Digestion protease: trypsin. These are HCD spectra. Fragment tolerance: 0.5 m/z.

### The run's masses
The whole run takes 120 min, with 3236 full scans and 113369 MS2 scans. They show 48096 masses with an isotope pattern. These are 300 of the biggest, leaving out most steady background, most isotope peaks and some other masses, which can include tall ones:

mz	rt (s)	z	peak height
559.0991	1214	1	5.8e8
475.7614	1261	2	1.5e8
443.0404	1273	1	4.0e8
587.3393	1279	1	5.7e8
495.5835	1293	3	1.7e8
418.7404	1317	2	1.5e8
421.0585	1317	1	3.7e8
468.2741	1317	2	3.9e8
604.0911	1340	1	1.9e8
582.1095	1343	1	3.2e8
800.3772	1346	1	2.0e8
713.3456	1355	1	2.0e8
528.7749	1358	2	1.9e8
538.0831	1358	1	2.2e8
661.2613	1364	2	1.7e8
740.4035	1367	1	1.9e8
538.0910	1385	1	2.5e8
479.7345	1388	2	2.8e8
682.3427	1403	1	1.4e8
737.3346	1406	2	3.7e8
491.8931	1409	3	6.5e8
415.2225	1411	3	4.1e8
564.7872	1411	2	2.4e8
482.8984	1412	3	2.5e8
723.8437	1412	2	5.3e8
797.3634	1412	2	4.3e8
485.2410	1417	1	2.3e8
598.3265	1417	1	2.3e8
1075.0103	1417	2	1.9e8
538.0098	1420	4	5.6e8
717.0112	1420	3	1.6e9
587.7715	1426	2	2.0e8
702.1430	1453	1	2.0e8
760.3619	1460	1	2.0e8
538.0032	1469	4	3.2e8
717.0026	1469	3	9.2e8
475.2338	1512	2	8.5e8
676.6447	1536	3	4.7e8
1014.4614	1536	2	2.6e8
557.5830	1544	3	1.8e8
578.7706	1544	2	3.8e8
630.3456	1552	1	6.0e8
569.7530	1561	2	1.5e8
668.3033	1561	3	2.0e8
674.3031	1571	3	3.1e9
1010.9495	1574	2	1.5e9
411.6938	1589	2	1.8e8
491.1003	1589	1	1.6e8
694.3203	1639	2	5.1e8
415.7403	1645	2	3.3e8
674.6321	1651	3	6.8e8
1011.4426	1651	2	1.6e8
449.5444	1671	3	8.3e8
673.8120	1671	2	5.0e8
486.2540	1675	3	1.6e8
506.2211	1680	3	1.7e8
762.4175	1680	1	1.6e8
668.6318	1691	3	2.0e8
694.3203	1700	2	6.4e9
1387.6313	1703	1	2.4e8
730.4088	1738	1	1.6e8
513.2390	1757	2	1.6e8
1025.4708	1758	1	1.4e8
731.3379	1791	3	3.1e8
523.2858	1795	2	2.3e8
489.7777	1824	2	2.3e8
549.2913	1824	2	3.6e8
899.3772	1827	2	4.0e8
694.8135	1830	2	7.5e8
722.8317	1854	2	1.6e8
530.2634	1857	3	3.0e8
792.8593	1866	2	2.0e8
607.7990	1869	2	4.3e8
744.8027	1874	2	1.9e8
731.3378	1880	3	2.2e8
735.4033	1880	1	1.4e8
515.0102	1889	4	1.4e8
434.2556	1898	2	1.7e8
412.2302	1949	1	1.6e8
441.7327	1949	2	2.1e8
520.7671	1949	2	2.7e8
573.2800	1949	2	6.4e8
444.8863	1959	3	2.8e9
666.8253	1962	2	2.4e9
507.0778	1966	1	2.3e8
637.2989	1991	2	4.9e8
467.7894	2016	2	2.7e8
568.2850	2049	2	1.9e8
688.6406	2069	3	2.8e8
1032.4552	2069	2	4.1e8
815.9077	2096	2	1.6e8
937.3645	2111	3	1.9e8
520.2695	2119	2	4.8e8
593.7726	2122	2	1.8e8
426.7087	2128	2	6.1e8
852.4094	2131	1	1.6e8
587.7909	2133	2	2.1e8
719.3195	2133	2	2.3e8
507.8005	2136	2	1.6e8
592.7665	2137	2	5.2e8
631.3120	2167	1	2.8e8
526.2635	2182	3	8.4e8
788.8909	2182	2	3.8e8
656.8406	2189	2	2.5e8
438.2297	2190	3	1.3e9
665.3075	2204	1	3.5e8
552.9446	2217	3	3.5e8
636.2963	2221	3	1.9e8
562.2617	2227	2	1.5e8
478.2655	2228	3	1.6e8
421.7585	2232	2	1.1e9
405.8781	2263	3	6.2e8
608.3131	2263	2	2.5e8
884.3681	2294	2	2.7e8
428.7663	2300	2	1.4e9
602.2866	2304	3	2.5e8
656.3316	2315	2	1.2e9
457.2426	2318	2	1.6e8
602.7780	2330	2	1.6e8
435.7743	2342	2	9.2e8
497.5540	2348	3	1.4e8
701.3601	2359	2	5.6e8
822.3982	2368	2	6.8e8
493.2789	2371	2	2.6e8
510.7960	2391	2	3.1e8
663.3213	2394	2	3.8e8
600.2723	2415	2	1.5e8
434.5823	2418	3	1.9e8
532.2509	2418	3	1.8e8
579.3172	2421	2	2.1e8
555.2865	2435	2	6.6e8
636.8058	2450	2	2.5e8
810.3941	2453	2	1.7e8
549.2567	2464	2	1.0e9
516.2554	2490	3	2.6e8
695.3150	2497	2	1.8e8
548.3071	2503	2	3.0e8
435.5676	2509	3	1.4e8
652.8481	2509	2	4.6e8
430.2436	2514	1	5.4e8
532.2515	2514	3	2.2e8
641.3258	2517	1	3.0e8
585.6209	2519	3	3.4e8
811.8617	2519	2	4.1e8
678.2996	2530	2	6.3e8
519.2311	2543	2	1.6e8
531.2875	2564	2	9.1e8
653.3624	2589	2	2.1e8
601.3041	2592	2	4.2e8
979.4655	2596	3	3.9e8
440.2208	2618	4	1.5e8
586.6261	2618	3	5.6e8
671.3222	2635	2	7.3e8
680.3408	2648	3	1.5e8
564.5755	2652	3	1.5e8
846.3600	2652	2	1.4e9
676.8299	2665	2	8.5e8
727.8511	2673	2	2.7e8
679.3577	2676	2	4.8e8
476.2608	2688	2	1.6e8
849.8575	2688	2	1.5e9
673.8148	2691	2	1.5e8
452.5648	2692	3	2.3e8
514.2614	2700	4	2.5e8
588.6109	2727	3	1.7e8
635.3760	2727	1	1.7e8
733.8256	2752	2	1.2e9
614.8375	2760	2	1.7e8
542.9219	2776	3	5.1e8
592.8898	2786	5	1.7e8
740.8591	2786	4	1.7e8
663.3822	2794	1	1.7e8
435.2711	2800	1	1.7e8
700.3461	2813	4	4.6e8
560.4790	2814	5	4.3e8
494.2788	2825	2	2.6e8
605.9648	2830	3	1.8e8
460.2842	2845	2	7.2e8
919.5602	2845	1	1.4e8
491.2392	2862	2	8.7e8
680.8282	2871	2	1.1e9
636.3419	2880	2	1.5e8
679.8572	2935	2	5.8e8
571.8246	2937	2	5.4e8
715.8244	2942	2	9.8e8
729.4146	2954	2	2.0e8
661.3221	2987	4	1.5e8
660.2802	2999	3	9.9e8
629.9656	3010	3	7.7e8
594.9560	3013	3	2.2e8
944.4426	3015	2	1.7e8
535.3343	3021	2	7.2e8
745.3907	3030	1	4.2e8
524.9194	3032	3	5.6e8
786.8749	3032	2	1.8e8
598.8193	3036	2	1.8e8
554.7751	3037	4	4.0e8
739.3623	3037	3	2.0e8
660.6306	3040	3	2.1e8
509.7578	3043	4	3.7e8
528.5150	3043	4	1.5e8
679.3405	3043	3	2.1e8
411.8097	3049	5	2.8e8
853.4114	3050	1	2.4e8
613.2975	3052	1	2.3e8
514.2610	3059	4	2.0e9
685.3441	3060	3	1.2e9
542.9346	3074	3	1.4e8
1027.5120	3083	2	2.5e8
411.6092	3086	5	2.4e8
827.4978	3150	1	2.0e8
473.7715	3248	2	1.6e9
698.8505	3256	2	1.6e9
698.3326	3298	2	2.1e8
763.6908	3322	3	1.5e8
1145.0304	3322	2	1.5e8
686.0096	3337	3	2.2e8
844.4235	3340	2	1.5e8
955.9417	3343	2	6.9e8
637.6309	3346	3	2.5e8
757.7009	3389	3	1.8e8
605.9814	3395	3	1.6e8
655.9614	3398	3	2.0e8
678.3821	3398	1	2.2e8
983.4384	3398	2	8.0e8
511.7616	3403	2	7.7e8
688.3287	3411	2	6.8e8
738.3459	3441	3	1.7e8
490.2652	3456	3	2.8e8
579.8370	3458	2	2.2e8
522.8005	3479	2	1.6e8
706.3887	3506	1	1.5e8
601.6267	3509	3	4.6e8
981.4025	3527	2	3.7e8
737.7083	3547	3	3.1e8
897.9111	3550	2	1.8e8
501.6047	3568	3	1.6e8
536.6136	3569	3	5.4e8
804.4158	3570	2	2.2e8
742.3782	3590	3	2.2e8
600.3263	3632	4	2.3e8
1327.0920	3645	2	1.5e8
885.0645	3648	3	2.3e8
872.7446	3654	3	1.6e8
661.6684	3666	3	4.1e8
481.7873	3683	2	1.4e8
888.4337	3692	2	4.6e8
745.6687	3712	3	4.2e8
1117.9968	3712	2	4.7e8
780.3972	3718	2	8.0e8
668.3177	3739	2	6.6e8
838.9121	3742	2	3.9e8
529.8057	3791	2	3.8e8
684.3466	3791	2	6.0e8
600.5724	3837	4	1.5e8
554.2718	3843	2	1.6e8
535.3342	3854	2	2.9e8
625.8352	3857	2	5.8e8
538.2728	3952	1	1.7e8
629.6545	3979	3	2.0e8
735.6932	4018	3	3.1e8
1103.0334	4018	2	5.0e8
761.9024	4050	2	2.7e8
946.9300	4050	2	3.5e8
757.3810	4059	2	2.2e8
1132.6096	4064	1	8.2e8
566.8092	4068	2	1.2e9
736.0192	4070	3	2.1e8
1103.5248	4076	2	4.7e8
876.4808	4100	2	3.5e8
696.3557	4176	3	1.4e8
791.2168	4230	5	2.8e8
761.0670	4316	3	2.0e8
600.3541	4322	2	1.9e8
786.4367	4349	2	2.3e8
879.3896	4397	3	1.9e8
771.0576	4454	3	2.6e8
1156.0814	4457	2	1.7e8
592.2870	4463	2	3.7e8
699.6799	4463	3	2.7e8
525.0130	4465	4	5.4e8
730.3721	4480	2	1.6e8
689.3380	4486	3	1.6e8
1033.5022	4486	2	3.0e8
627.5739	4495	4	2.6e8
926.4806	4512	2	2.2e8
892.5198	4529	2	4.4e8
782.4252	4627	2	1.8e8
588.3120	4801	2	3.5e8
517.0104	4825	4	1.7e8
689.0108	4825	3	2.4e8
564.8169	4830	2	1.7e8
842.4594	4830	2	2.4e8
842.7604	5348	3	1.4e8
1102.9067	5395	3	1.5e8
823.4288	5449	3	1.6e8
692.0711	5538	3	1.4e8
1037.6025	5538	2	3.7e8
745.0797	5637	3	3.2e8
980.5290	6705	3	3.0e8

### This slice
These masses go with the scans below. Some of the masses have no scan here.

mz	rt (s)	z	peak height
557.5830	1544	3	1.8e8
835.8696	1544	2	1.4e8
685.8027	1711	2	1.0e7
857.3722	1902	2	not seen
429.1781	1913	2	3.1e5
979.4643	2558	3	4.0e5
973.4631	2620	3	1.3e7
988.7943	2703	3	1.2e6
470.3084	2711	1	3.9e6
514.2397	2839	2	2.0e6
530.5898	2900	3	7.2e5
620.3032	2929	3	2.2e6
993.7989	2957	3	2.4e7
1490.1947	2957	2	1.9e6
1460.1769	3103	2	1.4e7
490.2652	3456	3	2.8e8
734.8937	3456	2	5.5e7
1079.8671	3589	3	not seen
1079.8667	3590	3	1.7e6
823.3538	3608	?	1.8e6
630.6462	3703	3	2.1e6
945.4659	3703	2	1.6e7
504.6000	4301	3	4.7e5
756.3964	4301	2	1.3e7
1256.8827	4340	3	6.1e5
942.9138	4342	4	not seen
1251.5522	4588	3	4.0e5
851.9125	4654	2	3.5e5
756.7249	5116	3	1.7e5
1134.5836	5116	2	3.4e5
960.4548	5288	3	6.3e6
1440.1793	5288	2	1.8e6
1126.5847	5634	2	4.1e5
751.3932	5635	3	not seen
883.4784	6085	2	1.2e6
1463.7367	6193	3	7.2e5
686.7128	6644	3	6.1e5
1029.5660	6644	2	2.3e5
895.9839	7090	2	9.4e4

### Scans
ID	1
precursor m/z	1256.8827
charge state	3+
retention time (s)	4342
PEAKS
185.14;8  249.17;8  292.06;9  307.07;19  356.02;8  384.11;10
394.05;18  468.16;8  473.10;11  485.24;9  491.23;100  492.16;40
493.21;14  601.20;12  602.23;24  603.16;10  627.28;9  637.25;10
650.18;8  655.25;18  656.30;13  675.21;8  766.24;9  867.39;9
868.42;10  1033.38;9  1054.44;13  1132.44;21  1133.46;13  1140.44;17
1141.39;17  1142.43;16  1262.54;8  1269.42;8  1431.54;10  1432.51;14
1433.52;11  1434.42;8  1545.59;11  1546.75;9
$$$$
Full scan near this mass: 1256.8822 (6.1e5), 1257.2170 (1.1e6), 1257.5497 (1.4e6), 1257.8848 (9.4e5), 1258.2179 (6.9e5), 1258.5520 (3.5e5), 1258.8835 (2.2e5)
Marked peaks: 307.07 = y2 +C[Carbamidomethyl]K, 394.05 = y3 +S, 491.23 = y4 +P, 766.24 = y6 +FQ, 867.39 = y7 +T, 1140.44 = y10 +SGE, 1431.54 = y12 +YQ, 185.14 = b2 +PS, 384.11 = b4 +AQ, 485.24 = b5 +T, 655.25 = b7 +GI, 1033.38 = b10 +C[Carbamidomethyl]M[Oxidation]A, 1132.44 = b11 +V, 473.10 = y4-H2O, 601.20 = y5-H2O, 602.23 = y5-NH3, 468.16 = b5-NH3, 637.25 = b7-H2O, 1054.44 = b20-H2O²⁺, 356.02 = a4, 627.28 = a7, 492.16 = y4 13C, 603.16 = y5-NH3 13C, 1133.46 = b11 13C
Ranking: {"PSAQTGIC[Carbamidomethyl]M[Oxidation]AVEGDNC[Carbamidomethyl]VFDGVIYQSGETFQPSC[Carbamidomethyl]K": 0.90}

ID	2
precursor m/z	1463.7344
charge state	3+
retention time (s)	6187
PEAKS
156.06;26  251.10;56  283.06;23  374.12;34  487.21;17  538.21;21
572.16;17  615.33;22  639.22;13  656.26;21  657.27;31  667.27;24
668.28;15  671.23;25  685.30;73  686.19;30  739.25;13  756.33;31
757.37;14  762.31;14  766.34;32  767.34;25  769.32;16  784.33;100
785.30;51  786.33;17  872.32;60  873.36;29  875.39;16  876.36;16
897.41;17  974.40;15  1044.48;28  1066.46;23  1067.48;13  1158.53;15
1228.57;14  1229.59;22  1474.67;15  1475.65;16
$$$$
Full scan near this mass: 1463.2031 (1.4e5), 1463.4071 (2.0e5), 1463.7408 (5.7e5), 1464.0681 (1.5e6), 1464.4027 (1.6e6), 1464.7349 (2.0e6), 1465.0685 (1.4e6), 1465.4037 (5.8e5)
Marked peaks: 156.06 = y1 +H, 374.12 = y3 +FA, 872.32 = y7, 1228.57 = y10 +NNK, 1474.67 = y12 +FV, 1475.65 = y24²⁺, 251.10 = b2 +LH, 538.21 = b5 +TDA, 685.30 = b6 +F, 784.33 = b7 +V, 1066.46 = b10 +PGQ, 656.26 = b12²⁺ +PF, 667.27 = b6-H2O, 766.34 = b7-H2O, 657.27 = a6, 756.33 = a7, 686.19 = b6 13C, 785.30 = b7 13C, 873.36 = y7 13C, 1067.48 = b10 13C
Ranking: {"LHTDAFVPGQPFELQFLVLENEYQVFVNNKPIC[Carbamidomethyl]QFAH": 0.90}

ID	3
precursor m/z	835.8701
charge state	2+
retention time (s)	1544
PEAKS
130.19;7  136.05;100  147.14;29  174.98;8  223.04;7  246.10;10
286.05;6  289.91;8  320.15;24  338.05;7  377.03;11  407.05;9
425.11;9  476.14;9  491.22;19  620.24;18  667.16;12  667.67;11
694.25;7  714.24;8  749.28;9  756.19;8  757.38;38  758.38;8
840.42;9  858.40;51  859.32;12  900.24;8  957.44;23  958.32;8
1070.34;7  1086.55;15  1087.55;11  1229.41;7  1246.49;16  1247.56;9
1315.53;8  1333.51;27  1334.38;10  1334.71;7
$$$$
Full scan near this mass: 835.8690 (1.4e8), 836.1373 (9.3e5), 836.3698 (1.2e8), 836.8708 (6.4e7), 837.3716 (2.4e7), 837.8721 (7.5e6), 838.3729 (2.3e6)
Marked peaks: 147.14 = y1 +K, 246.10 = y2 +V, 491.22 = y5 +GST, 620.24 = y6 +E, 757.38 = y7 +H, 858.40 = y8 +T, 957.44 = y9 +V, 1086.55 = y10 +E, 1246.49 = y11 +C[Carbamidomethyl], 1333.51 = y12 +S, 667.16 = y12²⁺, 749.28 = y13²⁺ +Y, 174.98 = b2 +SS, 338.05 = b3 +Y, 425.11 = b4 +S, 714.24 = b6 +C[Carbamidomethyl]E, 840.42 = y8-H2O, 1229.41 = y11-NH3, 1315.53 = y12-H2O, 320.15 = b3-H2O, 407.05 = b4-H2O, 136.05 = Y immonium, 758.38 = y7 13C, 859.32 = y8 13C, 958.32 = y9 13C, 1087.55 = y10 13C, 1247.56 = y11 13C, 1334.38 = y12 13C
Ranking: {"SSYSC[Carbamidomethyl]EVTHEGSTVK": 0.99}

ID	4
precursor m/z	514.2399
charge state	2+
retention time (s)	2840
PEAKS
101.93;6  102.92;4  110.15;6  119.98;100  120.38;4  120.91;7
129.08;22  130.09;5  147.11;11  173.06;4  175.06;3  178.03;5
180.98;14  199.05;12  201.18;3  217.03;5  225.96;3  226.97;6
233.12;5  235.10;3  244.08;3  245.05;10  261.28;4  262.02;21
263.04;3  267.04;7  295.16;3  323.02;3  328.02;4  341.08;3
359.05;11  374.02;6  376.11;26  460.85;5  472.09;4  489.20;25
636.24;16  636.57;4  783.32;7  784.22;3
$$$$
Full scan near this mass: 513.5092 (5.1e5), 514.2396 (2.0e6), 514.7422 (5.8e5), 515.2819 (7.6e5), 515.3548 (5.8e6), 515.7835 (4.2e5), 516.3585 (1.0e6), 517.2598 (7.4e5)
Marked peaks: 147.11 = y1 +K, 262.02 = y2 +D, 376.11 = y3 +N, 489.20 = y4 +L, 636.24 = y5 +F, 783.32 = y6 +F, 245.05 = b2 +ED, 129.08 = y1-H2O, 244.08 = y2-H2O, 359.05 = y3-NH3, 472.09 = y4-NH3, 226.97 = b2-H2O, 374.02 = b3-H2O, 101.93 = a1, 217.03 = a2, 119.98 = F immonium, 784.22 = y6 13C
Ranking: {"EDFFLNDK": 0.99}

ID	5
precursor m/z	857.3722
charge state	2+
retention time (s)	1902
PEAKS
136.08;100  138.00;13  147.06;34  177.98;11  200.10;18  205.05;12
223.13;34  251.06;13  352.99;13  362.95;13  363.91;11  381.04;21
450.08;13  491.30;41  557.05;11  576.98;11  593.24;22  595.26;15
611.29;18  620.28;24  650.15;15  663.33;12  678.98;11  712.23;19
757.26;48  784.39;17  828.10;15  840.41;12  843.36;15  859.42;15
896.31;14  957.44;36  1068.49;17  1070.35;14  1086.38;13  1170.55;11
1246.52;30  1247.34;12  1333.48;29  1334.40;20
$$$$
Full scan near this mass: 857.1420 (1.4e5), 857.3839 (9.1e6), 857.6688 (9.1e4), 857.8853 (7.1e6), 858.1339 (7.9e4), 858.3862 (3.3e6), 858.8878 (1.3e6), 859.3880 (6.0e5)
Against scan 3, the neutral mass is about 43.00 Da heavier. Shared peaks include that scan's y1, y5, y6, y9, y10, y11 and y12. Moved by the same mass: scan 3's b3 to 381.04.
Marked peaks: 147.06 = y1 +K, 491.30 = y5, 620.28 = y6 +E, 957.44 = y9 +VTH, 1086.38 = y10 +E, 1246.52 = y11 +C[Carbamidomethyl], 1333.48 = y12 +S, 381.04 = b3 +[Carbamyl]-SSY, 784.39 = b14²⁺, 840.41 = y8-H2O, 1068.49 = y10-H2O, 200.10 = b2-H2O, 362.95 = b3-H2O, 450.08 = b4-H2O, 352.99 = a3, 757.26 = y7 or b6, 136.08 = Y immonium, 1247.34 = y11 13C, 1334.40 = y12 13C
Ranking: {"[Carbamyl]-SSYSC[Carbamidomethyl]EVTHEGSTVK": 0.85}

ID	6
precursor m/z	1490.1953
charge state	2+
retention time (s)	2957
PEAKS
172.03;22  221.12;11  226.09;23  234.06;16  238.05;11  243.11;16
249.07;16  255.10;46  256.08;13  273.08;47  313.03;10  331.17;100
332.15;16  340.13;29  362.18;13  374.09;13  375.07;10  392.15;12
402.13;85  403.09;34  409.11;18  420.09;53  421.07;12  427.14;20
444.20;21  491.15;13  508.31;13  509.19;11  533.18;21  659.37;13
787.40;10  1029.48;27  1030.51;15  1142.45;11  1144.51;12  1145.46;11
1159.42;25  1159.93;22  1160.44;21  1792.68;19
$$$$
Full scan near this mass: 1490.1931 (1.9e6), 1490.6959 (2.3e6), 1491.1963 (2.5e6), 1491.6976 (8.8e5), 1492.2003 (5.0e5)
Marked peaks: 234.06 = y2 +SK, 331.17 = y3 +P, 444.20 = y4 +L, 659.37 = y6 +NT, 787.40 = y7 +Q, 1029.48 = y9 +NK, 1144.51 = y10 +D, 1792.68 = y16, 1159.93 = y21²⁺, 172.03 = b1 +[Carbamyl]-Q, 273.08 = b2 +T, 420.09 = b3 +F, 533.18 = b4 +L, 313.03 = y3-H2O, 427.14 = y4-NH3, 255.10 = b2-H2O, 402.13 = b3-H2O, 392.15 = a3, 421.07 = b3 13C, 1030.51 = y9 13C
Ranking: {"[Carbamyl]-QTFLEPQNSVSSEETDDNKQNTLPSK": 0.90}

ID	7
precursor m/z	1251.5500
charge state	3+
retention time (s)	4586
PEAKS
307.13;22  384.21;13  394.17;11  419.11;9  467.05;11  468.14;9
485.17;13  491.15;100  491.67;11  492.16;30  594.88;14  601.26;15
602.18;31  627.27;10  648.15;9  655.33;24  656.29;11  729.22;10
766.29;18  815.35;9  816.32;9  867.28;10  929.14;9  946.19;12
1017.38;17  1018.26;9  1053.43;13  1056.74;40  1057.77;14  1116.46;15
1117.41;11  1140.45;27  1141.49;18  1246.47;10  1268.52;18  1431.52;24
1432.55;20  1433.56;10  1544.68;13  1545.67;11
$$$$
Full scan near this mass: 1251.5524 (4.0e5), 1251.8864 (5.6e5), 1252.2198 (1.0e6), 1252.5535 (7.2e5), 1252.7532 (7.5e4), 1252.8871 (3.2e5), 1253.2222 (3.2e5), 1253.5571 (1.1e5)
Against scan 1, the neutral mass is about 16.00 Da lighter. The peaks in common include that scan's b7, y2, y3, y4, y6, y7, y10 and y12. Moved by the same mass: scan 1's b10 to 1017.38, b11 to 1116.46.
Marked peaks: 307.13 = y2 +C[Carbamidomethyl]K, 394.17 = y3 +S, 491.15 = y4 +P, 766.29 = y6 +FQ, 867.28 = y7 +T, 1053.43 = y9 +GE, 1140.45 = y10 +S, 1268.52 = y11 +Q, 1431.52 = y12 +Y, 1544.68 = y13 +I, 384.21 = b4, 485.17 = b5 +T, 655.33 = b7 +GI, 815.35 = b8 +C[Carbamidomethyl], 1017.38 = b10 +MA, 1116.46 = b11 +V, 601.26 = y5-H2O, 602.18 = y5-NH3, 627.27 = a7, 656.29 = b7 13C, 1018.26 = b10 13C, 1117.41 = b11 13C, 1141.49 = y10 13C, 1432.55 = y12 13C, 1545.67 = y13 13C
Ranking: {"PSAQTGIC[Carbamidomethyl]MAVEGDNC[Carbamidomethyl]VFDGVIYQSGETFQPSC[Carbamidomethyl]K": 0.99}

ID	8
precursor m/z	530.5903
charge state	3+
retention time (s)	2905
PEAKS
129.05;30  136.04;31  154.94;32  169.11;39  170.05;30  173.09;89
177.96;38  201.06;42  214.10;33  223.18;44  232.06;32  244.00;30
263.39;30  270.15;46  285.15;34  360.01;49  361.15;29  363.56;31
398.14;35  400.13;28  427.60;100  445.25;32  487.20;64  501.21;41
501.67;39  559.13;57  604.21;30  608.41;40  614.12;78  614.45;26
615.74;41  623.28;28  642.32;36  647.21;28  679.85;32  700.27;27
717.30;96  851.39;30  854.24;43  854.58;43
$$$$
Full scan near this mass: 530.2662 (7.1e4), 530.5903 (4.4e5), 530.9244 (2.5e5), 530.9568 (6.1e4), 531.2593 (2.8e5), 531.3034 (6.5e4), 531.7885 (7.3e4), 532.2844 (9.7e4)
Marked peaks: 232.06 = y2 +GR, 363.56 = y6²⁺, 559.13 = y9²⁺ +EDF, 360.01 = b3 +[Carbamyl]-KTS, 717.30 = b6 +LED, 501.21 = b8²⁺ +FH, 679.85 = b11²⁺ +LDE, 214.10 = y2-H2O, 615.74 = y10²⁺ or b10²⁺, 700.27 = b6-NH3 or b12-NH3²⁺
Ranking: {"[Carbamyl]-KTSLEDFHLDEGR": 0.70}

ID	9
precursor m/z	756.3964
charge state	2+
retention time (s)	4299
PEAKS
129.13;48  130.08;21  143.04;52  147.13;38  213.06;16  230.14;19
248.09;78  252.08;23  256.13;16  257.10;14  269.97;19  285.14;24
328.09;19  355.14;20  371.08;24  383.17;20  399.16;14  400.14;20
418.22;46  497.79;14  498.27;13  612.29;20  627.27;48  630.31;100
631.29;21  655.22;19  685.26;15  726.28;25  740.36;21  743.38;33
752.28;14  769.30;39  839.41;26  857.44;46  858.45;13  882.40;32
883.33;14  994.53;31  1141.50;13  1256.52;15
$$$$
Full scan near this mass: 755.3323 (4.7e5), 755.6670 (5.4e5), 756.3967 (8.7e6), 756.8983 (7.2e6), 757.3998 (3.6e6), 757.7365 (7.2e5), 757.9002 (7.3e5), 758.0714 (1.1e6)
Marked peaks: 147.13 = y1 +K, 248.09 = y2 +T, 418.22 = y4 +GI, 630.31 = y6 +PD, 743.38 = y7 +L, 857.44 = y8 +N, 994.53 = y9 +H, 497.79 = y9²⁺, 1141.50 = y10 +F, 1256.52 = y11 +D, 685.26 = y12²⁺ +L, 143.04 = b1 +[Carbamyl]-V, 256.13 = b2 +L, 371.08 = b3 +D, 655.22 = b5 +FH, 769.30 = b6 +N, 882.40 = b7 +L, 129.13 = y1-H2O, 230.14 = y2-H2O, 400.14 = y4-H2O, 612.29 = y6-H2O, 726.28 = y7-NH3, 839.41 = y8-H2O, 752.28 = b6-NH3, 627.27 = a5, 631.29 = y6 13C, 858.45 = y8 13C, 883.33 = b7 13C
Ranking: {"[Carbamyl]-VLDFHNLPDGITK": 0.90}

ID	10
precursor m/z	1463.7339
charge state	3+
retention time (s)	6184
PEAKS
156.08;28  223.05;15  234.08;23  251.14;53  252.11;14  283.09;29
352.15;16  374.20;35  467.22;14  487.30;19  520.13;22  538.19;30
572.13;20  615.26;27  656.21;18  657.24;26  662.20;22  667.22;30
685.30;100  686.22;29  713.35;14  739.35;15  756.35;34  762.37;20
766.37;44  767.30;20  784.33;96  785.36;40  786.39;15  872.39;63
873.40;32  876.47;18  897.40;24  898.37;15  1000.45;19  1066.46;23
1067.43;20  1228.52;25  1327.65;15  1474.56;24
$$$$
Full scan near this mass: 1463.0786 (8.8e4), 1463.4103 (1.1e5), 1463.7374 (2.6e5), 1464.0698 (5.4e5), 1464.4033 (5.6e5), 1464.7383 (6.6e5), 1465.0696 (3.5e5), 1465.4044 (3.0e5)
Same precursor as scan 2 and at about the same time. The peaks in common include that scan's b6, b7, b10, y1, y3, y7, y10 and y12.
Marked peaks: 156.08 = y1 +H, 374.20 = y3 +FA, 662.20 = y5 +C[Carbamidomethyl]Q, 872.39 = y7 +PI, 1000.45 = y8 +K, 1228.52 = y10 +NN, 615.26 = y10²⁺, 1327.65 = y11 +V, 1474.56 = y12 +F, 251.14 = b2 +LH, 352.15 = b3 +T, 467.22 = b4 +D, 538.19 = b5 +A, 685.30 = b6 +F, 784.33 = b7 +V, 1066.46 = b10 +PGQ, 520.13 = b5-H2O, 667.22 = b6-H2O, 766.37 = b7-H2O, 223.05 = a2, 657.24 = a6, 756.35 = a7, 234.08 = b4²⁺ or b2-NH3, 686.22 = b6 13C, 767.30 = b7-H2O 13C, 785.36 = b7 13C, 873.40 = y7 13C, 1067.43 = b10 13C
Ranking: {"LHTDAFVPGQPFELQFLVLENEYQVFVNNKPIC[Carbamidomethyl]QFAH": 0.90}

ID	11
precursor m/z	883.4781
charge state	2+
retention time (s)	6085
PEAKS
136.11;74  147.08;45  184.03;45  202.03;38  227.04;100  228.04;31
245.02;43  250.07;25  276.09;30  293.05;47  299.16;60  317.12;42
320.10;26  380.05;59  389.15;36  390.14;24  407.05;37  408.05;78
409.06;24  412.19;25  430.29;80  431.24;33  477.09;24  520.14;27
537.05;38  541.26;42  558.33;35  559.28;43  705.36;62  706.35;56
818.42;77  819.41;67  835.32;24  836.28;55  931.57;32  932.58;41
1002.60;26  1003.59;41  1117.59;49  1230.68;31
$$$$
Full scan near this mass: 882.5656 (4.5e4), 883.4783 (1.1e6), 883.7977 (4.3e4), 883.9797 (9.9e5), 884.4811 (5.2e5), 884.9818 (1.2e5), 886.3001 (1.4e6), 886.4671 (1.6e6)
Marked peaks: 147.08 = y1 +K, 317.12 = y3 +GI, 430.29 = y4 +L, 558.33 = y5 +Q, 705.36 = y6 +F, 818.42 = y7 +L, 931.57 = y8 +I, 1002.60 = y9 +A, 559.28 = y10²⁺ +N, 245.02 = b2 +[Carbamyl]-SN, 408.05 = b3 +Y, 537.05 = b4 +E, 835.32 = b7 +LNA, 299.16 = y3-H2O, 412.19 = y4-H2O, 227.04 = b2-H2O, 520.14 = b4-NH3, 380.05 = a3, 136.11 = Y immonium, 409.06 = b3 13C
Ranking: {"[Carbamyl]-SNYELNAILFQLGIK": 0.85}

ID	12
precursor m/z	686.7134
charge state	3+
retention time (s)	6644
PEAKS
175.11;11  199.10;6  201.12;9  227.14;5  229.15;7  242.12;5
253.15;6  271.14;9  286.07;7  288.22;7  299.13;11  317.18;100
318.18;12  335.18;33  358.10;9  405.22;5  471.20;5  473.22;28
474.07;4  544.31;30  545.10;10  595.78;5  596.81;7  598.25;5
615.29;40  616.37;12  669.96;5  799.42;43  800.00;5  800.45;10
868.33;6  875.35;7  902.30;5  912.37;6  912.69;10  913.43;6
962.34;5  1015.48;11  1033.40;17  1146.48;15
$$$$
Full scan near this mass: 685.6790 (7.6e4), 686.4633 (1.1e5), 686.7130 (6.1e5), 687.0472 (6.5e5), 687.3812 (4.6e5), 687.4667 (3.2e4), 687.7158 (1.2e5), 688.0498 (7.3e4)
Marked peaks: 175.11 = y1 +R, 473.22 = y4 +GLQ, 544.31 = y5 +A, 615.29 = y6 +A, 799.42 = y8 +LA, 912.69 = y9 +I, 229.15 = b2 +LD, 358.10 = b3 +E, 471.20 = b4 +L, 875.35 = b7 +QEF, 962.34 = b8 +S, 1033.40 = b9 +A, 1146.48 = b10 +I, 286.07 = y2-NH3, 598.25 = y6-NH3, 1015.48 = b9-H2O, 201.12 = a2, 474.07 = y4 13C, 616.37 = y6 13C
Ranking: {"LDELQEFSAIILAAAGLQR": 0.99}

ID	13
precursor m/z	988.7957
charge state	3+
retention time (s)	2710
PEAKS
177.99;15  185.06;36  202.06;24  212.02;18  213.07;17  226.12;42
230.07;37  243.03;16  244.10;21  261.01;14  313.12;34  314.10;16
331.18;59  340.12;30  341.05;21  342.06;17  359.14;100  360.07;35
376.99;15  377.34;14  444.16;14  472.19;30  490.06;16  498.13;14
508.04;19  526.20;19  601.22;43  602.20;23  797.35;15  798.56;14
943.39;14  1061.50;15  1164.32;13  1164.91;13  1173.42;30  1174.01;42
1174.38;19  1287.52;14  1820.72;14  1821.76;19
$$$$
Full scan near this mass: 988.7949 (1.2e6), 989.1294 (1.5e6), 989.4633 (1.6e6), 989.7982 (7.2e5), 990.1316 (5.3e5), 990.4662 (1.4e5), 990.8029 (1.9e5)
Marked peaks: 359.14 = y3 +PS[Formyl]K, 472.19 = y4 +L, 943.39 = y8, 1287.52 = y11 +DDN, 1820.72 = y16, 1174.01 = y21²⁺, 230.07 = b2 +QT, 376.99 = b3 +F, 490.06 = b4 +L, 244.10 = y2-H2O, 797.35 = y7-H2O, 212.02 = b2-H2O, 601.22 = b5-H2O, 202.06 = a2, 1164.91 = y21-H2O²⁺ or y21-NH3²⁺, 360.07 = y3 13C, 1821.76 = y16 13C
Ranking: {"QTFLEPQNSVSSEETDDNKQNTLPS[Formyl]K": 0.20, "QTFLEPQNSVSSEETDDNKQNT[Formyl]LPSK": 0.10}
Positional isomers that this scan does not fully resolve.

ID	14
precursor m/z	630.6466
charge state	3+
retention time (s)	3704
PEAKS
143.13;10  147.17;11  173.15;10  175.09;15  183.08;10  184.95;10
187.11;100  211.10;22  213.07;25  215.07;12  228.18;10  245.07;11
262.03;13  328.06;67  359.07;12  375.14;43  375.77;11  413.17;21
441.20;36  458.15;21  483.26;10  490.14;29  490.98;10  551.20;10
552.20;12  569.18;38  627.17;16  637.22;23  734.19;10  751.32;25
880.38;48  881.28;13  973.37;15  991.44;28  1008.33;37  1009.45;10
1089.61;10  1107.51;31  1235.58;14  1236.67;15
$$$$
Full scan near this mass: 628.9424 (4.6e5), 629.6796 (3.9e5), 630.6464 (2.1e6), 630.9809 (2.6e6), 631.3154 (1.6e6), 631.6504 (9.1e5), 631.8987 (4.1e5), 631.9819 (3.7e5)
Marked peaks: 175.09 = y1 +R, 262.03 = y2 +S, 375.14 = y3 +L, 490.14 = y4 +D, 637.22 = y5 +F, 751.32 = y6 +N, 880.38 = y7 +E, 1008.33 = y8 +Q, 1107.51 = y9 +V, 1235.58 = y10 +Q, 215.07 = b2 +TL, 328.06 = b6²⁺, 627.17 = b11²⁺, 245.07 = y2-NH3, 734.19 = y6-NH3, 187.11 = a2, 490.98 = y4 13C, 881.28 = y7 13C, 1009.45 = y8 13C
Ranking: {"TLPDDIQVQENFDLSR": 0.99}

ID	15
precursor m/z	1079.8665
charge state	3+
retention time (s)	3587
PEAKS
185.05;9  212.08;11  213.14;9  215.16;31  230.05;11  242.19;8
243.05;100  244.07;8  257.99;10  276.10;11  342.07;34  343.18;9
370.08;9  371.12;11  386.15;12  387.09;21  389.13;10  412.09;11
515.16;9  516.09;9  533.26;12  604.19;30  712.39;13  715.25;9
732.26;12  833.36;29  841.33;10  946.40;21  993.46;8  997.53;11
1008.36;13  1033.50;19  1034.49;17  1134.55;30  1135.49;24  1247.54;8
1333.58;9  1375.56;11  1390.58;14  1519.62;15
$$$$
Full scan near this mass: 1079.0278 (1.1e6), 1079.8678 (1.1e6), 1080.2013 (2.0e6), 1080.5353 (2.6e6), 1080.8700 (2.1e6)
Marked peaks: 276.10 = y2 +EK, 533.26 = y4 +QE, 604.19 = y5 +A, 732.26 = y6 +Q, 833.36 = y7 +T, 946.40 = y8 +L, 1033.50 = y9 +S, 1134.55 = y10 +T, 1333.58 = y12 +AQ, 1390.58 = y13 +G, 243.05 = b2 +LE, 342.07 = b3 +V, 712.39 = b6 +LQE, 387.09 = y3-H2O, 515.16 = y4-H2O, 715.25 = y6-NH3, 215.16 = a2, 1519.62 = y14 or b13, 1135.49 = y10 13C
Ranking: {"LEVLQEQLQTAHEAQEGAQTSLTQAQEEK": 0.99}

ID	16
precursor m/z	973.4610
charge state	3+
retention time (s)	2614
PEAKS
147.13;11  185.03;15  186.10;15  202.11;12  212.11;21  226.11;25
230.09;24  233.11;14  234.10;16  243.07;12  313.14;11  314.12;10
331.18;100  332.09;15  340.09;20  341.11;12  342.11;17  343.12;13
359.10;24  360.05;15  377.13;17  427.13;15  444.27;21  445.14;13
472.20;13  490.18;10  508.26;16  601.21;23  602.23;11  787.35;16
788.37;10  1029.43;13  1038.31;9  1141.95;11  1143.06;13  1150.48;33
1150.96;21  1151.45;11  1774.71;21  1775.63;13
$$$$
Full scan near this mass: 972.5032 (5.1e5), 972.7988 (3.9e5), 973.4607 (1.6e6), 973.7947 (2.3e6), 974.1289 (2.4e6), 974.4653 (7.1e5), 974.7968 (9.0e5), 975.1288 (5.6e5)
Marked peaks: none made
Ranking: none found

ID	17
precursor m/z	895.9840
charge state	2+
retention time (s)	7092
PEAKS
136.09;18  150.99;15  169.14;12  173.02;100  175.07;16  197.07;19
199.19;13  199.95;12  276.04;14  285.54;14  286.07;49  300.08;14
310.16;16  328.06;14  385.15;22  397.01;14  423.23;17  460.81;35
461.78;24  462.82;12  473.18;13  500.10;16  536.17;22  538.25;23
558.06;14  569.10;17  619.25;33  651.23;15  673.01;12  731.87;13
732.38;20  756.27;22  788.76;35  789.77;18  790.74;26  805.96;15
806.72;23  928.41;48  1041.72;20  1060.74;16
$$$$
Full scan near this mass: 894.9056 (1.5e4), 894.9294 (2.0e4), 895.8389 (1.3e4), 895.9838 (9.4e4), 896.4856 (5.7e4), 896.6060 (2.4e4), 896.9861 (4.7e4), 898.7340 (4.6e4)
Marked peaks: 619.25 = y5, 732.38 = y6 +I, 928.41 = y8 +PV, 1041.72 = y9 +L, 173.02 = b1 +[Carbamyl]-E, 286.07 = b2 +I, 385.15 = b3 +V, 500.10 = b4 +D, 569.10 = b5-H2O, 136.09 = Y immonium
Ranking: {"[Carbamyl]-EIVDSYLPVILDMIK": 0.90}

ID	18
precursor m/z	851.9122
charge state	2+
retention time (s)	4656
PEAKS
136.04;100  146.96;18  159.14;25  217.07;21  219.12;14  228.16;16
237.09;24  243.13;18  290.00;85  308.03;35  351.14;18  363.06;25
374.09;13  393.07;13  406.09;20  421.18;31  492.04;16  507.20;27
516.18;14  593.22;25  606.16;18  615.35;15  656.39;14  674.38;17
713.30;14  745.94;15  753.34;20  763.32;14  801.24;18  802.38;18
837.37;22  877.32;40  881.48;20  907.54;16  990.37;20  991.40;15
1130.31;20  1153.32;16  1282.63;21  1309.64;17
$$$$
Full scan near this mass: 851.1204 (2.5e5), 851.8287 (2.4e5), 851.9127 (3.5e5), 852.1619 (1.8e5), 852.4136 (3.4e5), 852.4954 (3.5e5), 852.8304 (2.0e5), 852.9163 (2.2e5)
Marked peaks: 146.96 = y1 +K, 363.06 = y3 +SE, 492.04 = y4 +E, 593.22 = y5 +T, 763.32 = y7 +AV, 877.32 = y8 +N, 990.37 = y9 +L, 1282.63 = y11 +EY, 308.03 = b2 +[Carbamyl]-TY, 421.18 = b3 +I, 713.30 = b5 +EY, 290.00 = b2-H2O, 393.07 = a3, 136.04 = Y immonium, 991.40 = y9 13C
Ranking: {"[Carbamyl]-TYIEYLNAVTESEK": 0.85}

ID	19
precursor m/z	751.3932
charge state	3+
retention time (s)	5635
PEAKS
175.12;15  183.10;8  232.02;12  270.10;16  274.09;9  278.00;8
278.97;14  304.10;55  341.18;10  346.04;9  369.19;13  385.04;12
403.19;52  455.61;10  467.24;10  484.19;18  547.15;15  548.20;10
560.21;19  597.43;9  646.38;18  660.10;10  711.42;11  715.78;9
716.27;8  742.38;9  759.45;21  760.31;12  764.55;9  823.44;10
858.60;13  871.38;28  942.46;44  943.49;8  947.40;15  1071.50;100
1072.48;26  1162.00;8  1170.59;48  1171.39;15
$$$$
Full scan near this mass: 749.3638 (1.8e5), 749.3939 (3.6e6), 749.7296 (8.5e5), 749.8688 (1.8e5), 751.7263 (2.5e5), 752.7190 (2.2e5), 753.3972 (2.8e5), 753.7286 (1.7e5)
Marked peaks: 278.00 = y2 +MK, 547.15 = y5 +GVL, 274.09 = y5²⁺, 646.38 = y6 +V, 759.45 = y7 +I, 858.60 = y8 +V, 715.78 = y14²⁺, 823.44 = b8, 467.24 = a4, 760.31 = y7 13C
Ranking: {"YPSFADAASQADGLVIVGVLMK": 0.90}

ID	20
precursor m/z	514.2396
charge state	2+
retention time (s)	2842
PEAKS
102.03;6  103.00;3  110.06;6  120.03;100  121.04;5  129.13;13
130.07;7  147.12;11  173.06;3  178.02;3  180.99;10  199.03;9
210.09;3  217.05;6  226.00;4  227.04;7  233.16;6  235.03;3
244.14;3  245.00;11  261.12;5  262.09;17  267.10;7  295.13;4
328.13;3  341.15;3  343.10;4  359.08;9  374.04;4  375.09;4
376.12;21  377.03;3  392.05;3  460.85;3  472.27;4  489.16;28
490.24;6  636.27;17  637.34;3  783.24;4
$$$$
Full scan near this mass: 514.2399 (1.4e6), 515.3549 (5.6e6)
Same precursor as scan 4 and at about the same time. Shared peaks include that scan's b2, y1, y2, y3, y4 and y5.
Marked peaks: 147.12 = y1 +K, 262.09 = y2 +D, 376.12 = y3 +N, 489.16 = y4 +L, 636.27 = y5 +F, 245.00 = b2 +ED, 392.05 = b3 +F, 129.13 = y1-H2O, 244.14 = y2-H2O, 359.08 = y3-NH3, 472.27 = y4-NH3, 227.04 = b2-H2O, 374.04 = b3-H2O, 102.03 = a1, 217.05 = a2, 120.03 = F immonium, 377.03 = y3 13C, 490.24 = y4 13C, 637.34 = y5 13C
Ranking: {"EDFFLNDK": 0.99}

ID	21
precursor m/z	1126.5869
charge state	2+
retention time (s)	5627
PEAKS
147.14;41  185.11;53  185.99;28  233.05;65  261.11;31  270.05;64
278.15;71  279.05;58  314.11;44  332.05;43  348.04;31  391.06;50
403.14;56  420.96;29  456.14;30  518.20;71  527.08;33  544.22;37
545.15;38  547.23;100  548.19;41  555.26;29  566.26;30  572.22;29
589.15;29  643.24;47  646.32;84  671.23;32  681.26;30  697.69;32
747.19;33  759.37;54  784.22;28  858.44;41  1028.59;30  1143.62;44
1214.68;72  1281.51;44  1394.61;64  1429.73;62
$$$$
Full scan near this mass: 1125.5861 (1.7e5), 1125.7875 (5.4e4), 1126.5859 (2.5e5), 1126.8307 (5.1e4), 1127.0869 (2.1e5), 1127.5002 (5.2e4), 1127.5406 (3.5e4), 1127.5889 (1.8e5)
The same neutral mass as scan 19, at another charge and at about the same time. The peaks in common include that scan's y2, y5, y6, y7 and y8.
Marked peaks: 147.14 = y1 +K, 278.15 = y2 +M, 391.06 = y3 +L, 547.23 = y5 +GV, 646.32 = y6 +V, 759.37 = y7 +I, 858.44 = y8 +V, 1028.59 = y10 +GL, 1143.62 = y11 +D, 572.22 = y11²⁺, 1214.68 = y12 +A, 1429.73 = y14 +SQ, 261.11 = b2 +YP, 348.04 = b3 +S, 566.26 = b5 +FA, 681.26 = b6 +D, 1281.51 = b13, 1394.61 = b14 +L, 233.05 = a2, 548.19 = y5 13C
Ranking: {"YPSFADAASQADGLVIVGVLMK": 0.99}

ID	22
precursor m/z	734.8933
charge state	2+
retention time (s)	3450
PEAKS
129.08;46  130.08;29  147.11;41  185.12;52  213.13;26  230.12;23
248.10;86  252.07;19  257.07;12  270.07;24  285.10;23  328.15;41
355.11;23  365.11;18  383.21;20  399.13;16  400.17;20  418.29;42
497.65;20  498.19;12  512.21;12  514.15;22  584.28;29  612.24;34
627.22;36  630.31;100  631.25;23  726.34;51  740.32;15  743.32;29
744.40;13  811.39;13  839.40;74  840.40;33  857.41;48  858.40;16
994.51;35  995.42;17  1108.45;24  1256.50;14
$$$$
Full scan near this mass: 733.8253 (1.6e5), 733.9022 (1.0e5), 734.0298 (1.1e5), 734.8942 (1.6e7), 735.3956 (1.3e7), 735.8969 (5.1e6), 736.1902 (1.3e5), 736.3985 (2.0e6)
Relative to scan 9, the neutral mass is about 43.01 Da lighter. Recurring here: that scan's y2, y4, y6, y7, y8, y9, y9²⁺ and y11. Shifted by that mass: that scan's b2 to 213.13, b3 to 328.15, b5 to 612.24, b7 to 839.40.
Marked peaks: 147.11 = y1 +K, 248.10 = y2 +T, 418.29 = y4 +GI, 630.31 = y6 +PD, 743.32 = y7 +L, 857.41 = y8 +N, 994.51 = y9 +H, 497.65 = y9²⁺, 1256.50 = y11 +DF, 213.13 = b2 +VL, 328.15 = b3 +D, 612.24 = b5 +FH, 839.40 = b7 +NL, 1108.45 = b10 +PDG, 129.08 = y1-H2O, 230.12 = y2-H2O, 400.17 = y4-H2O, 185.12 = a2, 584.28 = a5, 811.39 = a7, 631.25 = y6 13C, 744.40 = y7 13C, 840.40 = b7 13C, 858.40 = y8 13C, 995.42 = y9 13C
Ranking: {"VLDFHNLPDGITK": 0.99}

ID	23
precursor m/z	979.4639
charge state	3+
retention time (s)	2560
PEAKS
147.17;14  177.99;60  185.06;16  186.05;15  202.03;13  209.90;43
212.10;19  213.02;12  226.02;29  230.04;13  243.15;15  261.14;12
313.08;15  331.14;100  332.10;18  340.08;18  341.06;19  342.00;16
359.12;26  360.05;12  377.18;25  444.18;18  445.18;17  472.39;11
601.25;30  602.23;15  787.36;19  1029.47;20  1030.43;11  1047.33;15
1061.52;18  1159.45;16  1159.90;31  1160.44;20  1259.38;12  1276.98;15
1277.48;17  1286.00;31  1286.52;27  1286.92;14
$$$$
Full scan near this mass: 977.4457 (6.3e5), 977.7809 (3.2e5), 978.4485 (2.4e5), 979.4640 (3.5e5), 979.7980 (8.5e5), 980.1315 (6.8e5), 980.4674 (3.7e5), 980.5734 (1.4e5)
Compared with scan 6, the neutral mass is about 43.01 Da lighter. The peaks in common include scan 6's y3, y4, y7, y9 and y21²⁺. Shifted by that mass: that scan's b2 to 230.04, b3 to 377.18.
Marked peaks: 147.17 = y1 +K, 331.14 = y3 +PS, 444.18 = y4 +L, 787.36 = y7 +QNT, 1029.47 = y9 +NK, 1047.33 = y19²⁺, 1159.90 = y21²⁺ +PQ, 230.04 = b2 +QT, 377.18 = b3 +F, 313.08 = y3-H2O, 212.10 = b2-H2O, 359.12 = b3-H2O, 601.25 = b5-H2O, 202.03 = a2, 1030.43 = y9 13C
Ranking: {"QTFLEPQNSVSSEETDDNKQNTLPSK": 0.90}

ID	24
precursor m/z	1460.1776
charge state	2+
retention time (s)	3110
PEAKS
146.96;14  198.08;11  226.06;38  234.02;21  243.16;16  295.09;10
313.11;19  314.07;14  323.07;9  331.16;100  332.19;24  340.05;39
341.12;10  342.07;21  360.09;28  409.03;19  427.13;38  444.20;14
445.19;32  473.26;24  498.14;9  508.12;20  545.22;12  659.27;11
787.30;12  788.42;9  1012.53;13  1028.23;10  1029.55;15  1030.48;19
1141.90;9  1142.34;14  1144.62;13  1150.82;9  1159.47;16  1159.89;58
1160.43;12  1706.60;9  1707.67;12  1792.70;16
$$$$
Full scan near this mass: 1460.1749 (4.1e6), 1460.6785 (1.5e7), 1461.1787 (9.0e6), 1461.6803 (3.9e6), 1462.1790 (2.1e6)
Relative to scan 23, the neutral mass is about 17.03 Da lighter. Recurring here: that scan's y1, y3, y4, y7, y9 and y21²⁺. Shifted by that mass: that scan's b3 to 360.09.
Marked peaks: 146.96 = y1 +K, 234.02 = y2 +S, 331.16 = y3 +P, 444.20 = y4 +L, 545.22 = y5 +T, 659.27 = y6 +N, 787.30 = y7 +Q, 1029.55 = y9 +NK, 1144.62 = y10 +D, 1792.70 = y16, 1159.89 = y21²⁺, 360.09 = b3 +[Gln->pyro-Glu]-QTF, 473.26 = b4 +L, 1028.23 = b9, 313.11 = y3-H2O, 427.13 = y4-NH3, 1012.53 = y9-NH3, 342.07 = b3-H2O, 445.19 = a4
Ranking: {"[Gln->pyro-Glu]-QTFLEPQNSVSSEETDDNKQNTLPSK": 0.99}

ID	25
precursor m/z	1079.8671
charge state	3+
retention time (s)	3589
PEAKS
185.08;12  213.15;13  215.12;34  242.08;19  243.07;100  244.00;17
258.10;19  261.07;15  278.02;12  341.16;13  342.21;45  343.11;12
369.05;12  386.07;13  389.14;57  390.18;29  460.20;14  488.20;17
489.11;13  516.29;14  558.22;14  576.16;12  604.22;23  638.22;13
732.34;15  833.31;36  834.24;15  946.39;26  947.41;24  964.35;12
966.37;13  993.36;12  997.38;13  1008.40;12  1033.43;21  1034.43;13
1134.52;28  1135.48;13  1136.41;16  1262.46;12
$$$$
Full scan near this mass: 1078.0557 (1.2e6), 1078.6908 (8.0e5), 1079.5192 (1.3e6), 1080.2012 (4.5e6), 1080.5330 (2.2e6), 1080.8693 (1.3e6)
Same precursor as scan 15 and at about the same time. Recurring here: that scan's b2, b3, y5, y6, y7, y8, y9 and y10.
Marked peaks: 604.22 = y5, 732.34 = y6 +Q, 833.31 = y7 +T, 946.39 = y8 +L, 1033.43 = y9 +S, 1134.52 = y10 +T, 1262.46 = y11 +Q, 966.37 = y26³⁺, 243.07 = b2 +LE, 342.21 = b3 +V, 258.10 = y2-H2O, 215.12 = a2, 993.36 = y18²⁺ or y27-H2O³⁺, 834.24 = y7 13C, 1034.43 = y9 13C, 1135.48 = y10 13C
Ranking: {"LEVLQEQLQTAHEAQEGAQTSLTQAQEEK": 0.90}

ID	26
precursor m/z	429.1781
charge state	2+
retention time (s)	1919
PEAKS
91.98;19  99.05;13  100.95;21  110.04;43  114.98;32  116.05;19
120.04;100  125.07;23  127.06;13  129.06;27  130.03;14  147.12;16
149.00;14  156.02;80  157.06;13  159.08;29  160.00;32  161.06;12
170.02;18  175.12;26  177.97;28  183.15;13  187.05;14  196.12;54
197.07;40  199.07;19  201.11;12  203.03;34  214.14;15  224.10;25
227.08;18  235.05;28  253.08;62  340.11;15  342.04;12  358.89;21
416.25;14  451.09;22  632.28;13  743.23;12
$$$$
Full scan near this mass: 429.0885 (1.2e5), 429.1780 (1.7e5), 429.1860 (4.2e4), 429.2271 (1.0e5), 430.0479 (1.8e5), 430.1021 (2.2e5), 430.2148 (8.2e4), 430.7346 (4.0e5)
Marked peaks: none made
Ranking: unidentified

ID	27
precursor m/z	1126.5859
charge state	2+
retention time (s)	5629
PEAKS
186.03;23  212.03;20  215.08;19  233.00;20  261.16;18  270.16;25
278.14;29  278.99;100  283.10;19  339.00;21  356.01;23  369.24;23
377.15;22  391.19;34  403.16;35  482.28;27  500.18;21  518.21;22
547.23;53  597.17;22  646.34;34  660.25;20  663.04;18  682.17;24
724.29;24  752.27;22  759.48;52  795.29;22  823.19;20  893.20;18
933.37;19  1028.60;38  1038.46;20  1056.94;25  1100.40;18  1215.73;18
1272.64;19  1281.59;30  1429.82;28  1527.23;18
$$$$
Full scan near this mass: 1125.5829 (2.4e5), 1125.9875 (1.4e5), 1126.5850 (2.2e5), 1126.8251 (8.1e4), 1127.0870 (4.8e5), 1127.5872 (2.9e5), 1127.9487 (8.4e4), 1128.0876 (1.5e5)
Same neutral mass as scan 19, at another charge and at about the same time. Recurring here: that scan's b8, y2, y5, y6 and y7.
Marked peaks: 278.14 = y2 +MK, 391.19 = y3 +L, 547.23 = y5 +GV, 646.34 = y6 +V, 759.48 = y7 +I, 1028.60 = y10 +GLV, 1429.82 = y14, 261.16 = b2 +YP, 752.27 = b7, 823.19 = b8 +A, 1038.46 = b10 +SQ, 1281.59 = b13 +ADG, 233.00 = a2, 724.29 = a7, 795.29 = a8, 663.04 = y13-H2O²⁺ or b6-H2O
Ranking: {"YPSFADAASQADGLVIVGVLMK": 0.99}

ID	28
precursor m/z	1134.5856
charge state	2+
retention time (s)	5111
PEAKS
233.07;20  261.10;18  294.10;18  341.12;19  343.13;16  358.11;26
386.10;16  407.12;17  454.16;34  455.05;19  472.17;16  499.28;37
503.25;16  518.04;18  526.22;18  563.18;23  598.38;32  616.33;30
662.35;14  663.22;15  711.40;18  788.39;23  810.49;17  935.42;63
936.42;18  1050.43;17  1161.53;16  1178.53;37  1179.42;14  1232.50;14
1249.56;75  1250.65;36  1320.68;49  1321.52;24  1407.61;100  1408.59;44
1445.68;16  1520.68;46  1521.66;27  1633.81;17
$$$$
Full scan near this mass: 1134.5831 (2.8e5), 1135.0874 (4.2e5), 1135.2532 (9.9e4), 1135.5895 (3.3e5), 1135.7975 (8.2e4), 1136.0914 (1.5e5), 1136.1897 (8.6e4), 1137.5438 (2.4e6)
Compared with scan 21, this peptide measures about 16.00 Da heavier. Shared peaks include that scan's b2. Moved by the same mass: scan 21's y2 to 294.10, y3 to 407.12, y5 to 563.18, y6 to 662.35, y14 to 1445.68.
Marked peaks: 294.10 = y2 +M[Oxidation]K, 407.12 = y3 +L, 563.18 = y5 +GV, 662.35 = y6 +V, 616.33 = y12²⁺, 1445.68 = y14 +SQ, 261.10 = b2 +YP, 663.22 = b6-H2O, 233.07 = a2
Ranking: {"YPSFADAASQADGLVIVGVLM[Oxidation]K": 0.90}

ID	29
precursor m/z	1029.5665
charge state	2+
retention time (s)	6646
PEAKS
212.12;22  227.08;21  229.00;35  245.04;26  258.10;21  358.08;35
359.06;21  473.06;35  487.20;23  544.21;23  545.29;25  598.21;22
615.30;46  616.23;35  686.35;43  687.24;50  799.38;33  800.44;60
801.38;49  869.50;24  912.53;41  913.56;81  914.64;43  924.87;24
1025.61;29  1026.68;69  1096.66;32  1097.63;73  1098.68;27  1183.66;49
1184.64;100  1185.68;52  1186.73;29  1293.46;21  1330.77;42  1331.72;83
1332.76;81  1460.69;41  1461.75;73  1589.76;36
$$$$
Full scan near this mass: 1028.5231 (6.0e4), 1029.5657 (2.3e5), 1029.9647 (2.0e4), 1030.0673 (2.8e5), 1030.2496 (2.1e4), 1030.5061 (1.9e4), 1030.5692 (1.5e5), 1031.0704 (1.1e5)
Same neutral mass as scan 12, at another charge and at about the same time. The peaks in common include scan 12's b2, b3, y4, y5, y6, y8 and y9.
Marked peaks: 473.06 = y4, 544.21 = y5 +A, 615.30 = y6 +A, 686.35 = y7 +A, 799.38 = y8 +L, 912.53 = y9 +I, 1025.61 = y10 +I, 1096.66 = y11 +A, 1183.66 = y12 +S, 1330.77 = y13 +F, 229.00 = b2 +LD, 358.08 = b3 +E, 598.21 = y6-NH3, 212.12 = b2-NH3
Ranking: {"LDELQEFSAIILAAAGLQR": 0.99}

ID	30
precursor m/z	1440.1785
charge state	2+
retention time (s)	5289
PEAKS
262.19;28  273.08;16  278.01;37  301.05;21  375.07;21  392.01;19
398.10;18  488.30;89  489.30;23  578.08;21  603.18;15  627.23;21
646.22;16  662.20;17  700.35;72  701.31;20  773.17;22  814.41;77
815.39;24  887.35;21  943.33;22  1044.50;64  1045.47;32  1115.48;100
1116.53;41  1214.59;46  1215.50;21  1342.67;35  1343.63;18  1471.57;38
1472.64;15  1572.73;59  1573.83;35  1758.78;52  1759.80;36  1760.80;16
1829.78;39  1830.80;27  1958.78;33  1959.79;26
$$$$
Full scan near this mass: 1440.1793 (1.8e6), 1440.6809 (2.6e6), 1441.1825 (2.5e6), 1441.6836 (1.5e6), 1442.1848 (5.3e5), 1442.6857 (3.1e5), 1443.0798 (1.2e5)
Marked peaks: 262.19 = y2 +SR, 488.30 = y4 +LI, 603.18 = y5 +D, 700.35 = y6 +P, 814.41 = y7 +N, 943.33 = y8 +E, 1044.50 = y9 +T, 1115.48 = y10 +A, 1214.59 = y11 +V, 1342.67 = y12 +Q, 1471.57 = y13 +E, 1572.73 = y14 +T, 1758.78 = y15 +W, 1829.78 = y16 +A, 1958.78 = y17 +E, 278.01 = b2 +YN, 392.01 = b3 +N, 578.08 = b4 +W, 375.07 = b3-NH3, 489.30 = y4 13C, 701.31 = y6 13C, 815.39 = y7 13C, 1045.47 = y9 13C, 1116.53 = y10 13C, 1215.50 = y11 13C, 1343.63 = y12 13C, 1472.64 = y13 13C, 1573.83 = y14 13C, 1759.80 = y15 13C, 1830.80 = y16 13C, 1959.79 = y17 13C
Ranking: {"YNNWETIEAWTEQVATENPDLISR": 0.99}

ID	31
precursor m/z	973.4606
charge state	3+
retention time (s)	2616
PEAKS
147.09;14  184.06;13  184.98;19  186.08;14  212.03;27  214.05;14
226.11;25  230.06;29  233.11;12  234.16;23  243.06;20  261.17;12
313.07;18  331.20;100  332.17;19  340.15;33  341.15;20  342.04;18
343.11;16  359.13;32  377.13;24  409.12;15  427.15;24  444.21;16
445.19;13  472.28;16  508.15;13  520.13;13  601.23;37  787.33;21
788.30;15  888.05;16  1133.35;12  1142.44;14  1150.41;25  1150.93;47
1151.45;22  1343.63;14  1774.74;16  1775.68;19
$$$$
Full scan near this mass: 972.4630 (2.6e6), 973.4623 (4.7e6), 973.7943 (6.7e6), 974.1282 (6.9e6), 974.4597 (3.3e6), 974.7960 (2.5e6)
Marked peaks: none made
Ranking: no confident match

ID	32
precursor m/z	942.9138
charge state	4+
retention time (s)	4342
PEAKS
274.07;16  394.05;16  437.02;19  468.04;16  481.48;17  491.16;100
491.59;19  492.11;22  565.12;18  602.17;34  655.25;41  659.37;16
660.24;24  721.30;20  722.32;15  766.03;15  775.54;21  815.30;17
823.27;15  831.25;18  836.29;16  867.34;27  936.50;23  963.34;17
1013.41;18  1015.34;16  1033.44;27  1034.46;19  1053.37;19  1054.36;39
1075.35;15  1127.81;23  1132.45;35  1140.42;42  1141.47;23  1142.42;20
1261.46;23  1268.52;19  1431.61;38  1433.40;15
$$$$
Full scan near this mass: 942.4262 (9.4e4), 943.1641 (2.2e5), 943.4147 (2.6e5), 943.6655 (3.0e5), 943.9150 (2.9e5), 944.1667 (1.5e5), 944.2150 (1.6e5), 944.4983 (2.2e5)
The same neutral mass as scan 1, in a different charge state and at about the same time. The peaks in common include scan 1's b7, b10, b11, y3, y4, y7, y10 and y12.
Marked peaks: 394.05 = y3 +SC[Carbamidomethyl]K, 491.16 = y4 +P, 867.34 = y7 +TFQ, 1053.37 = y9 +GE, 1140.42 = y10 +S, 1268.52 = y11 +Q, 1431.61 = y12 +Y, 655.25 = b7, 815.30 = b8 +C[Carbamidomethyl], 1033.44 = b10 +M[Oxidation]A, 1132.45 = b11 +V, 1261.46 = b12 +E, 602.17 = y5-NH3, 1015.34 = b10-H2O, 1054.36 = b20-H2O²⁺, 1034.46 = b10 13C, 1141.47 = y10 13C
Ranking: {"PSAQTGIC[Carbamidomethyl]M[Oxidation]AVEGDNC[Carbamidomethyl]VFDGVIYQSGETFQPSC[Carbamidomethyl]K": 0.80, "P[Oxidation]SAQTGIC[Carbamidomethyl]MAVEGDNC[Carbamidomethyl]VFDGVIYQSGETFQPSC[Carbamidomethyl]K": 0.10}
Positional isomers that this scan does not fully resolve.

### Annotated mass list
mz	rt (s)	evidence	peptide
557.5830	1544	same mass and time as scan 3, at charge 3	SSYSC[Carbamidomethyl]EVTHEGSTVK
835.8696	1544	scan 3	SSYSC[Carbamidomethyl]EVTHEGSTVK
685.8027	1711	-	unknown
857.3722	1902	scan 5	[Carbamyl]-SSYSC[Carbamidomethyl]EVTHEGSTVK
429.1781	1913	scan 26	unknown
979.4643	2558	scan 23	QTFLEPQNSVSSEETDDNKQNTLPSK
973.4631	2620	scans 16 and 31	unknown
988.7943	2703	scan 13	QTFLEPQNSVSSEETDDNKQNTLPS[Formyl]K (only a guess)
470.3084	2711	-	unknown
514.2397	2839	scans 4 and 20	EDFFLNDK
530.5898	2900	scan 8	[Carbamyl]-KTSLEDFHLDEGR (uncertain)
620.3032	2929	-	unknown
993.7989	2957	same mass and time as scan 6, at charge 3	[Carbamyl]-QTFLEPQNSVSSEETDDNKQNTLPSK
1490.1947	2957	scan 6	[Carbamyl]-QTFLEPQNSVSSEETDDNKQNTLPSK
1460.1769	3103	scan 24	[Gln->pyro-Glu]-QTFLEPQNSVSSEETDDNKQNTLPSK
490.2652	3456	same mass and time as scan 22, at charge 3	VLDFHNLPDGITK
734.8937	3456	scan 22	VLDFHNLPDGITK
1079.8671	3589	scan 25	LEVLQEQLQTAHEAQEGAQTSLTQAQEEK
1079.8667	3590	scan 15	LEVLQEQLQTAHEAQEGAQTSLTQAQEEK
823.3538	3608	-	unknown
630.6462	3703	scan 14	TLPDDIQVQENFDLSR
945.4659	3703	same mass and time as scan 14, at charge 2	TLPDDIQVQENFDLSR
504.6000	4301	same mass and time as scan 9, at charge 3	[Carbamyl]-VLDFHNLPDGITK
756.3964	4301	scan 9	[Carbamyl]-VLDFHNLPDGITK
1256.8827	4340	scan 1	PSAQTGIC[Carbamidomethyl]M[Oxidation]AVEGDNC[Carbamidomethyl]VFDGVIYQSGETFQPSC[Carbamidomethyl]K
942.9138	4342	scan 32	PSAQTGIC[Carbamidomethyl]M[Oxidation]AVEGDNC[Carbamidomethyl]VFDGVIYQSGETFQPSC[Carbamidomethyl]K (site uncertain)
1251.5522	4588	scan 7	PSAQTGIC[Carbamidomethyl]MAVEGDNC[Carbamidomethyl]VFDGVIYQSGETFQPSC[Carbamidomethyl]K
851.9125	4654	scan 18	[Carbamyl]-TYIEYLNAVTESEK
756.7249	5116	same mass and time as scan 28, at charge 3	YPSFADAASQADGLVIVGVLM[Oxidation]K
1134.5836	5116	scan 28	YPSFADAASQADGLVIVGVLM[Oxidation]K
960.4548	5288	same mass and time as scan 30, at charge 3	YNNWETIEAWTEQVATENPDLISR
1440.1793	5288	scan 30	YNNWETIEAWTEQVATENPDLISR
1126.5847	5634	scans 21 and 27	YPSFADAASQADGLVIVGVLMK
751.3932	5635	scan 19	YPSFADAASQADGLVIVGVLMK
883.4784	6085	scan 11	[Carbamyl]-SNYELNAILFQLGIK
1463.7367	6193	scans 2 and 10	LHTDAFVPGQPFELQFLVLENEYQVFVNNKPIC[Carbamidomethyl]QFAH
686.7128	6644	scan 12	LDELQEFSAIILAAAGLQR
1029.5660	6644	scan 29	LDELQEFSAIILAAAGLQR
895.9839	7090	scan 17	[Carbamyl]-EIVDSYLPVILDMIK